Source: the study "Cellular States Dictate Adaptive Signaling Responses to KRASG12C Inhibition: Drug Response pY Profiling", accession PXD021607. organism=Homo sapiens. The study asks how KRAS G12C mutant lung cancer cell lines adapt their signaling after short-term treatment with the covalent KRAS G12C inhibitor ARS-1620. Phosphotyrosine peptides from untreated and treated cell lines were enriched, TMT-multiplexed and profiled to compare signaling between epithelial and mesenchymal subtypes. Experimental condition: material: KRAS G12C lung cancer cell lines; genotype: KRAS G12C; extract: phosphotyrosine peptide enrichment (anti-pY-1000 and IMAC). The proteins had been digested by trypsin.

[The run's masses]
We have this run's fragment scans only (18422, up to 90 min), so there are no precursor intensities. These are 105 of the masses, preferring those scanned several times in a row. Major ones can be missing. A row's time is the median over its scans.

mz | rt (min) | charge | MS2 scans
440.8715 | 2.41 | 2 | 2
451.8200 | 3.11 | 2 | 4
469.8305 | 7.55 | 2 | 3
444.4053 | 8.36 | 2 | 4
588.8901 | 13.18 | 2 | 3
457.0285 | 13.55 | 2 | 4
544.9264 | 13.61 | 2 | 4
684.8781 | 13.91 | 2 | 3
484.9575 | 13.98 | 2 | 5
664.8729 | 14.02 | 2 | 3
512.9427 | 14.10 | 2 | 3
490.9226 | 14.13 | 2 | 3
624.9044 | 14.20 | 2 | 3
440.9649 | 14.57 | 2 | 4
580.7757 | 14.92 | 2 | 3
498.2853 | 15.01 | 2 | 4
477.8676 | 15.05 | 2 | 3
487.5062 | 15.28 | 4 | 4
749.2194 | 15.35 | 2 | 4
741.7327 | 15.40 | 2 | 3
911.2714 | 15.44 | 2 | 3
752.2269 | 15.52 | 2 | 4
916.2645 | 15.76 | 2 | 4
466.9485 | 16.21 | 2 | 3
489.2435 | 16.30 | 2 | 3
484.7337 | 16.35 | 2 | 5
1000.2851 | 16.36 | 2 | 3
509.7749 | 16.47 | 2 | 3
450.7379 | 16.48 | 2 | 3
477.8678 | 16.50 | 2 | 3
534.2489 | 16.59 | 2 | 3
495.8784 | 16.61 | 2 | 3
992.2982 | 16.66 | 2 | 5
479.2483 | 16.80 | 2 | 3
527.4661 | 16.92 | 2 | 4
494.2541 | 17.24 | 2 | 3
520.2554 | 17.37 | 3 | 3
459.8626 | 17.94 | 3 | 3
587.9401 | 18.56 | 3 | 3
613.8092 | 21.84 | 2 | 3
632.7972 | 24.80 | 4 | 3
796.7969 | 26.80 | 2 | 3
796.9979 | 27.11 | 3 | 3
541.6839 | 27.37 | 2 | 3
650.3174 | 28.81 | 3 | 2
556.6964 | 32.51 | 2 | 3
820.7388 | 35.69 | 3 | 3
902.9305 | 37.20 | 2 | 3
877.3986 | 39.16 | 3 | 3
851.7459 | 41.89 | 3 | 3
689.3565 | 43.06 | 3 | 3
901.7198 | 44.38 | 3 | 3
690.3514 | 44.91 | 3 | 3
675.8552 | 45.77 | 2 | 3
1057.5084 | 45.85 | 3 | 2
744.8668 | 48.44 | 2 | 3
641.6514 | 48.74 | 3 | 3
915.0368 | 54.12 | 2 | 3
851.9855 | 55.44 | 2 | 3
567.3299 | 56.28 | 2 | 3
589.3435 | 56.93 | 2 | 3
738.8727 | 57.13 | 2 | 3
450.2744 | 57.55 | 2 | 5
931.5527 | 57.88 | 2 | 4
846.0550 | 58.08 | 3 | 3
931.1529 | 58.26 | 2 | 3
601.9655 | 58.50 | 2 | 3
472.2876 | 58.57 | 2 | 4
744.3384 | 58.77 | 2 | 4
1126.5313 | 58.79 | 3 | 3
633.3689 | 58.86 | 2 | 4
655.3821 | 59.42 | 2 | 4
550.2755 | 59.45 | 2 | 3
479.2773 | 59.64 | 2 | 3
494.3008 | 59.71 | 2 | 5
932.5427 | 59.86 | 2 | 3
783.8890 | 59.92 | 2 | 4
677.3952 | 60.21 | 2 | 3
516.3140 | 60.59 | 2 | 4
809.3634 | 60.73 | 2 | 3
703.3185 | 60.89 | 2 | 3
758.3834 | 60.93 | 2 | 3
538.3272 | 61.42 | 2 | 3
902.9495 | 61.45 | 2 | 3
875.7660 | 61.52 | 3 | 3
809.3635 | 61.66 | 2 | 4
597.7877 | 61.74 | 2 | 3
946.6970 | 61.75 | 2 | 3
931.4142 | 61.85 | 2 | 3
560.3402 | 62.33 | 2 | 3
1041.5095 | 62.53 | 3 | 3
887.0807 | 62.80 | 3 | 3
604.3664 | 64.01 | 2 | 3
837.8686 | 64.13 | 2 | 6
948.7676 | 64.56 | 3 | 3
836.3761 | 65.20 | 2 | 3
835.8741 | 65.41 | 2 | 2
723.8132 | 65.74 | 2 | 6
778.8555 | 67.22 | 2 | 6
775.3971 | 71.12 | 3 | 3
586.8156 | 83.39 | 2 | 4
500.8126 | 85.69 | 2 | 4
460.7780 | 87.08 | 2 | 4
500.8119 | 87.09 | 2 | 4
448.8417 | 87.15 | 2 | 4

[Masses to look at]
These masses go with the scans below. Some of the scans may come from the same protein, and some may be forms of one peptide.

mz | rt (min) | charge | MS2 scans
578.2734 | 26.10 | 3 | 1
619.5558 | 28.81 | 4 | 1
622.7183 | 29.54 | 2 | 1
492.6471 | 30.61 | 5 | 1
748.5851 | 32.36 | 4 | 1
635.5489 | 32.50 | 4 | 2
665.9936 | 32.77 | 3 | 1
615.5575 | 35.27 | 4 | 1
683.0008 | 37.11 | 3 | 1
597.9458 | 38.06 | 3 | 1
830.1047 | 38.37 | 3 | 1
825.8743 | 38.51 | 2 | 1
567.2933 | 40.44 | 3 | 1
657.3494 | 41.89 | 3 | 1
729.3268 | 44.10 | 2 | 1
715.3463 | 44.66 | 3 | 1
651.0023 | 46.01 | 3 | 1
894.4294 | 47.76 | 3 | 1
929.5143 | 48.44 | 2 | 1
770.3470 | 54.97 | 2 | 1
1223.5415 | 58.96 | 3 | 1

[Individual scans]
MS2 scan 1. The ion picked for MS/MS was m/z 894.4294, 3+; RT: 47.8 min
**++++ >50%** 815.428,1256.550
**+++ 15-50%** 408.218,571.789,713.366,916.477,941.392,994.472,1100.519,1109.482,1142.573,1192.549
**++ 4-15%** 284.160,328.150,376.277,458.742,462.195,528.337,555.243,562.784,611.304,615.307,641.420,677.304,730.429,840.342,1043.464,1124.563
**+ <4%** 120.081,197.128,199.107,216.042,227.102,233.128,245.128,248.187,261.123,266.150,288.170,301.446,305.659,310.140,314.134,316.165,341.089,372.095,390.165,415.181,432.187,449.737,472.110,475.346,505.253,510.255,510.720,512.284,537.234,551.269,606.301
Candidates:
1) (tmt)-ESM(ox)C(cam)STPAFPVSPETPY(ph)VK(tmt) - confident
What each peak is:
120.081: immonium F
197.128: PV internal
199.107: TP internal
216.042: immonium Y(ph)
227.102: PE internal
245.128: FP internal
266.150: PVS-H2O internal
284.160: PVS internal
310.140: PET-H2O internal
314.134: SPE internal
316.165: PAF internal
328.150: PET internal
341.089: PY(ph) internal
376.277: y1
408.218: y4(2+)
415.181: SPET internal
449.737: y5-H2O(2+)
458.742: y5(2+)
475.346: y2
510.255: PVSPE internal
512.284: PAFPV internal
562.784: y7-H2O(2+)
571.789: y7(2+)
606.301: y8-H2O(2+)
611.304: PVSPET internal
615.307: y8(2+)
713.366: y10(2+)
815.428: y4
840.342: b5
916.477: y5
941.392: b6
1109.482: b8
1124.563: y7-H2O
1142.573: y7
1192.549: b9-CH4SO
1256.550: b9

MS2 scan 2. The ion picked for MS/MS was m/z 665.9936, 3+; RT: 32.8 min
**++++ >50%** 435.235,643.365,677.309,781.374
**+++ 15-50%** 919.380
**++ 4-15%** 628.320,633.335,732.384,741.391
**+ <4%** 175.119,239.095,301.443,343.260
Candidates:
1) (tmt)-LGQDPY(ph)RLGHDPYR - probable
What each peak is:
175.119: y1
435.235: y3
633.335: p-H3PO4(3+)
643.365: b4
677.309: y10(2+)
781.374: b11(2+)

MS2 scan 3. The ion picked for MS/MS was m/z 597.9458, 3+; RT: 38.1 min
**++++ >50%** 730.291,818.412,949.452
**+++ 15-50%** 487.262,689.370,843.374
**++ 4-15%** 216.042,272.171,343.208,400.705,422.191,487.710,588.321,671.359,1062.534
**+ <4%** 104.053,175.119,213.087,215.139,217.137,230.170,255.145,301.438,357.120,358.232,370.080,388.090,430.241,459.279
Candidates:
1) (tmt)-QTETEMLY(ph)GSAPR - confident
What each peak is:
104.053: immonium M
175.119: y1
216.042: immonium Y(ph)
230.170: intact tag
255.145: y2-NH3
272.171: y2
343.208: y3
357.120: LY(ph) internal
358.232: b1
370.080: Y(ph)GS-H2O internal
388.090: Y(ph)GS internal
422.191: y7(2+)
430.241: y4
459.279: b2
487.262: y5
487.710: y8(2+)
588.321: b3
671.359: b4-H2O
689.370: b4
730.291: y6
818.412: b5
843.374: y7
949.452: b6
1062.534: b7

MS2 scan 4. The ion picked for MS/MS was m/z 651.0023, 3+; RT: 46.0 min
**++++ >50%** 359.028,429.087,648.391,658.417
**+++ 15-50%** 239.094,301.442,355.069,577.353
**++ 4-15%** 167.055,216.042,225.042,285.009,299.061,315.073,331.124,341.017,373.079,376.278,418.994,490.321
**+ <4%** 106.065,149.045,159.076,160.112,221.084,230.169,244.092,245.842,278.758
Candidates:
1) (tmt)-IMAISAGDAY(ph)ASNK(tmt) at M+1 - possible
2) (tmt)-IMAIS(ph)AGDAYASNK(tmt) at M+1 - unlikely
The site of the modification is ambiguous.
What each peak is (best match):
216.042: immonium Y(ph)
230.169: intact tag
244.092: AGD internal
331.124: SAGD internal
376.278: y1
490.321: y2
577.353: y3
648.391: y4
658.417: b4

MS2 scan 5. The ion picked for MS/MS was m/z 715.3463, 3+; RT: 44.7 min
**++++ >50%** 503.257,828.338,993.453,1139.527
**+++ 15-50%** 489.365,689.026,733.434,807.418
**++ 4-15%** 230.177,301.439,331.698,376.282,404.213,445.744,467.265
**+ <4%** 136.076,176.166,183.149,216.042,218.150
Candidates:
1) (tmt)-FERPMDYY(ph)EDLK(tmt) - likely
2) (tmt)-FERPMDY(ph)YEDLK(tmt) - unlikely
The site of the modification is ambiguous.
What each peak is (best match):
136.076: immonium Y
216.042: immonium Y(ph)
331.698: b3(2+)
376.282: y1
445.744: b5(2+)
489.365: y2
503.257: b6(2+)
733.434: y4
828.338: b10(2+)
1139.527: y6

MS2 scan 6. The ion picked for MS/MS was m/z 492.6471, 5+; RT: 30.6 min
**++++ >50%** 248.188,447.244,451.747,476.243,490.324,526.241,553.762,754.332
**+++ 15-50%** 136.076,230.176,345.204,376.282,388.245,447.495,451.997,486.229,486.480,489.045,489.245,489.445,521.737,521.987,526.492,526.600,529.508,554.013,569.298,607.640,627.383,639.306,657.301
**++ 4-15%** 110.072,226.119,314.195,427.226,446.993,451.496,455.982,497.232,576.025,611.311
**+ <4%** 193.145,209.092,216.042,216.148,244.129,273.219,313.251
Candidates:
1) (tmt)-DMYDK(tmt)EYY(ph)SVHNK(tmt) - possible
2) (tmt)-DMYDK(tmt)EY(ph)YSVHNK(tmt) - possible
3) (tmt)-DMYDK(tmt)EYYS(ph)VHNK(tmt) - unlikely
The site of the modification is ambiguous.
What each peak is (best match):
110.072: immonium H
136.076: immonium Y
216.042: immonium Y(ph)
314.195: y3(2+)
345.204: b1
376.282: y1
476.243: b2
489.045: p-H2O(5+)
489.245: p-NH3(5+)
489.445: p-NH3(5+)+i
490.324: y2
569.298: y9(3+)
607.640: y10(3+)
611.311: a3
627.383: y3
639.306: b3
657.301: b11(3+)
754.332: b4

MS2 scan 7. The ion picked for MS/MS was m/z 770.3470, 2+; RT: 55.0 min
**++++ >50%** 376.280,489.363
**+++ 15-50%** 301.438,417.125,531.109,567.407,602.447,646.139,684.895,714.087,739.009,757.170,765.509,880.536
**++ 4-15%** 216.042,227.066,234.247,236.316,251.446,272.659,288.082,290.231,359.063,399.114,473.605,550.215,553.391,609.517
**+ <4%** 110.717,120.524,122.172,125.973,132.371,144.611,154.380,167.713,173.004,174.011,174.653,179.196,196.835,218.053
Candidates:
1) (ac)-SDGDY(ph)DYLIK(tmt) - probable
What each peak is:
216.042: immonium Y(ph)
227.066: b2-H2O
288.082: DGD internal
359.063: DY(ph) internal
376.280: y1
399.114: b4-H2O
417.125: b4
489.363: y2
602.447: y3
757.170: b6-H2O
765.509: y4
880.536: y5

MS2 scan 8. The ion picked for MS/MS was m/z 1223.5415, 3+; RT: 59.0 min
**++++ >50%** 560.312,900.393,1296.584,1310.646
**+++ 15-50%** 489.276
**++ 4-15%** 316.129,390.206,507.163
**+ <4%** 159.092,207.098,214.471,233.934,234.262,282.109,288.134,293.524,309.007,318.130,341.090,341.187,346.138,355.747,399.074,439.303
Candidates:
1) (tmt)-C(cam)VAPY(ph)PSLLSSEDNADDEVDTRPASFWETS at M+1 - possible
What each peak is:
159.092: immonium W
207.098: y2
288.134: WE-CO internal
316.129: WE internal
318.130: y3-H2O
341.090: PY(ph) internal
390.206: b1
489.276: b2
560.312: b3
900.393: b5
1296.584: y11
1310.646: b9

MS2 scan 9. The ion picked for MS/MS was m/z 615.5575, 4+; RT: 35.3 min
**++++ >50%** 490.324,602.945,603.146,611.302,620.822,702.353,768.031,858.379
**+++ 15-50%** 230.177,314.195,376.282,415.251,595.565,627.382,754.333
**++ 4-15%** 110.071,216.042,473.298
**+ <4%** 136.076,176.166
Candidates:
1) (tmt)-DMYDK(tmt)EYY(ph)SVHNK(tmt) - likely
2) (tmt)-DMYDK(tmt)EY(ph)YSVHNK(tmt) - unlikely
3) (tmt)-DMYDK(tmt)EYYS(ph)VHNK(tmt) - unlikely
The site of the modification is ambiguous.
What each peak is (best match):
110.071: immonium H
136.076: immonium Y
216.042: immonium Y(ph)
314.195: y3(2+)
376.282: y1
473.298: y2-NH3
490.324: y2
611.302: p-NH3(4+)
620.822: b6(2+)
627.382: y3
702.353: b7(2+)
754.333: b4
858.379: b9-H2O(2+)

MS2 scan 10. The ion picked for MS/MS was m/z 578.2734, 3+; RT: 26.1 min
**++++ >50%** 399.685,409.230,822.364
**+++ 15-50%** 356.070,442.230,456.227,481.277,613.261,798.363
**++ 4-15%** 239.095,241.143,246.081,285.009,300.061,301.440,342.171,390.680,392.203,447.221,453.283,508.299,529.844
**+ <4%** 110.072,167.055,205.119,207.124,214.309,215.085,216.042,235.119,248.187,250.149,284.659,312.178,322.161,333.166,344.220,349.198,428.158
Candidates:
1) (tmt)-GGHSDDLY(ph)AVPHR - confident
What each peak is:
110.072: immonium H
205.119: y3(2+)
207.124: PH-CO internal
216.042: immonium Y(ph)
235.119: PH internal
241.143: b3(2+)
284.659: b4(2+)
312.178: y2
333.166: b5-H2O(2+)
342.171: b5(2+)
344.220: b2
390.680: b6-H2O(2+)
392.203: y3-NH3
399.685: b6(2+)
409.230: y3
428.158: LY(ph)A internal
447.221: b7-H2O(2+)
453.283: a3
456.227: b7(2+)
481.277: b3
508.299: y4
613.261: b9(2+)
798.363: b6
822.364: y6

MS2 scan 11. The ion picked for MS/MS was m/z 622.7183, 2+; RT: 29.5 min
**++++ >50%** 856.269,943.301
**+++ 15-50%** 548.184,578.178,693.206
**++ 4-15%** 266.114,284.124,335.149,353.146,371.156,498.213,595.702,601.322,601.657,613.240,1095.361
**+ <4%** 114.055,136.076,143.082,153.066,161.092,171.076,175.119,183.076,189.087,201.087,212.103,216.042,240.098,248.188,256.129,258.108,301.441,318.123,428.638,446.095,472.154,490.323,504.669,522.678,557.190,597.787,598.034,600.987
Candidates:
1) (ac)-ASTSY(ph)DYC(cam)R - possible
2) (ac)-ASTSYDY(ph)C(cam)R - possible
The site of the modification is ambiguous.
What each peak is (best match):
114.055: b1
136.076: immonium Y
161.092: ST-CO internal
171.076: ST-H2O internal
175.119: y1
183.076: b2-H2O
189.087: ST internal
201.087: b2
216.042: immonium Y(ph)
284.124: b3-H2O
318.123: y2-NH3
335.149: y2
371.156: b4-H2O
428.638: y5(2+)
446.095: SY(ph)D internal
472.154: y6(2+)
498.213: y3
522.678: y7(2+)
557.190: y8-H2O(2+)
613.240: y4
856.269: y5
943.301: y6

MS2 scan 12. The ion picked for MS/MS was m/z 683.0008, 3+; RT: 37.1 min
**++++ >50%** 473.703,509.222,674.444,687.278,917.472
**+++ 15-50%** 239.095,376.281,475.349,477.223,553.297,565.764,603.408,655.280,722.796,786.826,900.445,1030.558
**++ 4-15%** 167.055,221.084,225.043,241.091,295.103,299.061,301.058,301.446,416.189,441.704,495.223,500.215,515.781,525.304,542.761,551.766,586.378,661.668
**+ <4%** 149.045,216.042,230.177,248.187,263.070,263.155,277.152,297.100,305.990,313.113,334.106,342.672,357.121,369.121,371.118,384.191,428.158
Candidates:
1) (tmt)-EGHMM(ox)DALY(ph)AQVK(tmt) - probable
2) (tmt)-EGHM(ox)MDALY(ph)AQVK(tmt) - unlikely
The site of the modification is ambiguous.
What each peak is (best match):
216.042: immonium Y(ph)
263.070: M(ox)D internal
277.152: b3(2+)
334.106: M(ox)DA internal
342.672: b4(2+)
357.121: LY(ph) internal
376.281: y1
416.189: b5(2+)
428.158: ALY(ph) internal
473.703: b6(2+)
475.349: y2
500.215: b7-H2O(2+)
509.222: b7(2+)
515.781: y6(2+)
525.304: a3
553.297: b3
565.764: b8(2+)
586.378: y3-NH3
603.408: y3
661.668: p-CH4SO(3+)
674.444: y4
687.278: b9(2+)
722.796: b10(2+)
786.826: b11(2+)
900.445: y5-NH3
917.472: y5
1030.558: y6

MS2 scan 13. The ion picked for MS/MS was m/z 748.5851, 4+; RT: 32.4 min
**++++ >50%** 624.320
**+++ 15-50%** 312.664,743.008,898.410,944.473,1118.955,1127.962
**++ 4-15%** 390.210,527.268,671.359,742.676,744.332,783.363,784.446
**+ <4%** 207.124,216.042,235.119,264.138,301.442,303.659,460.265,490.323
Candidates:
1) (tmt)-ETPNIC(cam)PHSGENTEY(ph)DTIPHTNR - probable
What each peak is:
207.124: PH-CO internal
216.042: immonium Y(ph)
235.119: PH internal
264.138: y4(2+)
303.659: y5-H2O(2+)
312.664: y5(2+)
390.210: y3
460.265: b2
527.268: y4
624.320: y5
671.359: b4
744.332: p-NH3(4+)
783.363: b12(2+)
784.446: b5
898.410: b14(2+)
944.473: b6
1118.955: b17-H2O(2+)
1127.962: b17(2+)

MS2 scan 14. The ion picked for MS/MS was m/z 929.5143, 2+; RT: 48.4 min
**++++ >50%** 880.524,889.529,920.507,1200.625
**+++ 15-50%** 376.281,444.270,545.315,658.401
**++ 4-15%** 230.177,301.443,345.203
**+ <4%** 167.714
Candidates:
1) (tmt)-DVTIGGSAPIY(ph)VK(tmt) - probable
What each peak is:
345.203: b1
376.281: y1
444.270: b2
545.315: b3
658.401: b4
880.524: p-H3PO4(2+)
920.507: p-H2O(2+)
1200.625: y9

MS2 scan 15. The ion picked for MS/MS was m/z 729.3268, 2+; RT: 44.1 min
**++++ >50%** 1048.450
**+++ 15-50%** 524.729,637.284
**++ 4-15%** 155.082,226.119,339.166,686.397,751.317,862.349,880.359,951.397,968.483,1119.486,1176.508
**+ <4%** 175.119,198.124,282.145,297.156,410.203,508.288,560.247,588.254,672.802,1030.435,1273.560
Candidates:
1) (ac)-AAPGAPAEYGY(ph)IR - possible
2) (ac)-AAPGAPAEY(ph)GYIR - possible
The site of the modification is ambiguous.
What each peak is (best match):
155.082: PG internal
175.119: y1
226.119: APG internal
282.145: b3
297.156: APGA internal
339.166: b4
410.203: b5
524.729: y8(2+)
560.247: y9(2+)
588.254: y4
637.284: y11(2+)
672.802: y12(2+)
751.317: y5
862.349: y6-H2O
880.359: y6
951.397: y7
1030.435: y8-H2O
1048.450: y8
1119.486: y9
1176.508: y10
1273.560: y11

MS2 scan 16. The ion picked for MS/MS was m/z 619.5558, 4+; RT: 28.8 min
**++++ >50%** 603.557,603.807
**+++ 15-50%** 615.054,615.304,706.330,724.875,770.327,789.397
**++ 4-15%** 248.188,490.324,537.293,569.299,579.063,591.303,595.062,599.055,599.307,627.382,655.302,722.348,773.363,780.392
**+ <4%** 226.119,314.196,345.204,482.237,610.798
Candidates:
1) (tmt)-DM(ox)YDK(tmt)EYY(ph)SVHNK(tmt) - possible
2) (tmt)-DM(ox)YDK(tmt)EY(ph)YSVHNK(tmt) - possible
3) (tmt)-DM(ox)YDK(tmt)EYYS(ph)VHNK(tmt) - unlikely
The site of the modification is ambiguous.
What each peak is (best match):
314.196: y3(2+)
345.204: b1
490.324: y2
569.299: y9(3+)
591.303: b3-CH4SO
595.062: p-H3PO4(4+)
603.557: p-CH4SO(4+)
603.807: p-CH4SO(4+)+i
615.054: p-H2O(4+)
615.304: p-NH3(4+)
627.382: y3
655.302: b3
706.330: b4-CH4SO
770.327: b4

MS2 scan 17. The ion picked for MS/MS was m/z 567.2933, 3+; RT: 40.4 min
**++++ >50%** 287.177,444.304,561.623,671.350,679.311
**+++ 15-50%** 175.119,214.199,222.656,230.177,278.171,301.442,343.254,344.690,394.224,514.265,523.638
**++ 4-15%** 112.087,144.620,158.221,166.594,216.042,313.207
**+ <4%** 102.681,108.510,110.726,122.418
Candidates:
1) (tmt)-LTPY(ph)EVDELRR - probable
2) (tmt)-LT(ph)PYEVDELRR - unlikely
The site of the modification is ambiguous.
What each peak is (best match):
112.087: immonium R-NH3
175.119: y1
216.042: immonium Y(ph)
222.656: y3(2+)
278.171: y4-H2O(2+)
287.177: y4(2+)
313.207: y2-H2O
343.254: b1
344.690: y5(2+)
394.224: y6(2+)
444.304: b2
514.265: DELR internal
671.350: y5-NH3
679.311: y10(2+)

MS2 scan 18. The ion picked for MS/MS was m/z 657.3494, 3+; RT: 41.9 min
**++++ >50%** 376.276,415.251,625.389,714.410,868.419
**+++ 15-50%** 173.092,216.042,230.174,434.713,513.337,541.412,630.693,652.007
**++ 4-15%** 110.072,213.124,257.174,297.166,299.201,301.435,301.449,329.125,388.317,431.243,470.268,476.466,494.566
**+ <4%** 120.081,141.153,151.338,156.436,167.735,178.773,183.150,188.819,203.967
Candidates:
1) (tmt)-GQPIY(ph)IQFSNHK(tmt) - confident
What each peak is:
110.072: immonium H
120.081: immonium F
216.042: immonium Y(ph)
257.174: y2(2+)
376.276: y1
415.251: b2
431.243: y5(2+)
513.337: y2
625.389: b4
714.410: y4
868.419: b5

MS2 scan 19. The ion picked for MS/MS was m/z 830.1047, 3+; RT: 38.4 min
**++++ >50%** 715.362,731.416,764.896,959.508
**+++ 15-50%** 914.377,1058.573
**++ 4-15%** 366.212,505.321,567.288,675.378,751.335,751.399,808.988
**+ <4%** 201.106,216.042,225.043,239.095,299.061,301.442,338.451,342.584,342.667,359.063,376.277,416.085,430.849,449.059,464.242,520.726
Candidates:
1) (tmt)-VK(tmt)EQY(ph)QDVPMPEEK(tmt) at M+1 - probable
What each peak is:
216.042: immonium Y(ph)
366.212: y4(2+)
376.277: y1
505.321: y2
715.362: b7(2+)
731.416: y4
764.896: b8(2+)
959.508: y6
1058.573: y7

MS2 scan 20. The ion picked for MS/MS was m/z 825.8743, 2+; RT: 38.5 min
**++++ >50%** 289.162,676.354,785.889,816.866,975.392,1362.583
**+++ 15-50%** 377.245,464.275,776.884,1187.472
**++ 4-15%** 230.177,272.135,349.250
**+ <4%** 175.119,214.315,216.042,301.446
Candidates:
1) (tmt)-FSPDSQY(ph)IDNR - confident
What each peak is:
175.119: y1
216.042: immonium Y(ph)
272.135: y2-NH3
289.162: y2
464.275: b2
676.354: b4
776.884: p-H3PO4(2+)
816.866: p-H2O(2+)
975.392: y7
1187.472: y9
1362.583: b9

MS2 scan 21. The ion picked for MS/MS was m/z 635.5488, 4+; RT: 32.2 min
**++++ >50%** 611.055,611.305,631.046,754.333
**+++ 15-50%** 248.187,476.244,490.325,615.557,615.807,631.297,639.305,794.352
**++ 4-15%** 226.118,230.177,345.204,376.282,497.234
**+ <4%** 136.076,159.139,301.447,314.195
Candidates:
1) (tmt)-DMYDK(tmt)EY(ph)Y(ph)SVHNK(tmt) - possible
2) (tmt)-DMYDK(tmt)EYY(ph)S(ph)VHNK(tmt) - unlikely
3) (tmt)-DMYDK(tmt)EY(ph)YS(ph)VHNK(tmt) - unlikely
The site of the modification is ambiguous.
What each peak is (best match):
136.076: immonium Y
314.195: y3(2+)
345.204: b1
376.282: y1
476.244: b2
490.325: y2
611.055: p-H3PO4(4+)
611.305: a3
631.046: p-H2O(4+)
631.297: p-NH3(4+)
639.305: b3
754.333: b4

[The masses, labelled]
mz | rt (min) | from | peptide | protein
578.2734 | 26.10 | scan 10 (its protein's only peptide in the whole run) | (tmt)-GGHSDDLY(ph)AVPHR | CEP89 (rests on one peptide)
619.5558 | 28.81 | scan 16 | (tmt)-DM(ox)YDK(tmt)EYY(ph)SVHNK(tmt) (site uncertain) | MET
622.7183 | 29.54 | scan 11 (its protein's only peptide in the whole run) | (ac)-ASTSY(ph)DYC(cam)R (site uncertain) | BST2 (rests on one peptide)
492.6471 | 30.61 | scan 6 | (tmt)-DMYDK(tmt)EYY(ph)SVHNK(tmt) (site uncertain) | MET
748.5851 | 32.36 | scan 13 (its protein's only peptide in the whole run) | (tmt)-ETPNIC(cam)PHSGENTEY(ph)DTIPHTNR | SLAMF7 (rests on one peptide)
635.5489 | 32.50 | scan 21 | (tmt)-DMYDK(tmt)EY(ph)Y(ph)SVHNK(tmt) (site uncertain) | MET
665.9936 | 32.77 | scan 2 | (tmt)-LGQDPY(ph)RLGHDPYR | SON
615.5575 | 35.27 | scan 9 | (tmt)-DMYDK(tmt)EYY(ph)SVHNK(tmt) (site uncertain) | MET
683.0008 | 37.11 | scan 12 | (tmt)-EGHMM(ox)DALY(ph)AQVK(tmt) (site uncertain) | PARD3
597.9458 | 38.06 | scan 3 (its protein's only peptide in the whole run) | (tmt)-QTETEMLY(ph)GSAPR | PRC1 (rests on one peptide)
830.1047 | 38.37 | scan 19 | (tmt)-VK(tmt)EQY(ph)QDVPMPEEK(tmt) at M+1 | PKP2
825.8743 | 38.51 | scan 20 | (tmt)-FSPDSQY(ph)IDNR | PARD3
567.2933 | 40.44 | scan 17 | (tmt)-LTPY(ph)EVDELRR (site uncertain) | DDX17
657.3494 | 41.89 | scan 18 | (tmt)-GQPIY(ph)IQFSNHK(tmt) | PTBP1
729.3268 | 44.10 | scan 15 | (ac)-AAPGAPAEYGY(ph)IR (site uncertain) | PKP2
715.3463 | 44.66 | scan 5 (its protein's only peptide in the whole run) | (tmt)-FERPMDYY(ph)EDLK(tmt) (site uncertain) | NECTIN3 (rests on one peptide)
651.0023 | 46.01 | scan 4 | (tmt)-IMAISAGDAY(ph)ASNK(tmt) at M+1 (only a guess) | PKP2, if the peptide is right
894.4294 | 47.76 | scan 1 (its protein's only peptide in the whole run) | (tmt)-ESM(ox)C(cam)STPAFPVSPETPY(ph)VK(tmt) | TNS3 (rests on one peptide)
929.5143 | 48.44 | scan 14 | (tmt)-DVTIGGSAPIY(ph)VK(tmt) | PARD3
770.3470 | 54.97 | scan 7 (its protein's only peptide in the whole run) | (ac)-SDGDY(ph)DYLIK(tmt) | RAB27A (rests on one peptide)
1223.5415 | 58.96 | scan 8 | (tmt)-C(cam)VAPY(ph)PSLLSSEDNADDEVDTRPASFWETS at M+1 (uncertain) | MET, if the peptide is right

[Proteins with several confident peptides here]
- Scans 12, 14 and 20: 3 peptides of Partitioning defective 3 homolog (PARD3, Q8TEW0). These scans cover residues 382-392, 479-491 and 1119-1131 of its 1356 residues.
- Scans 15 and 19: 2 peptides of Plakophilin-2 (PKP2, Q99959). These scans cover residues 2-14 and 655-668 of its 881 residues. Scan 4 may belong here too.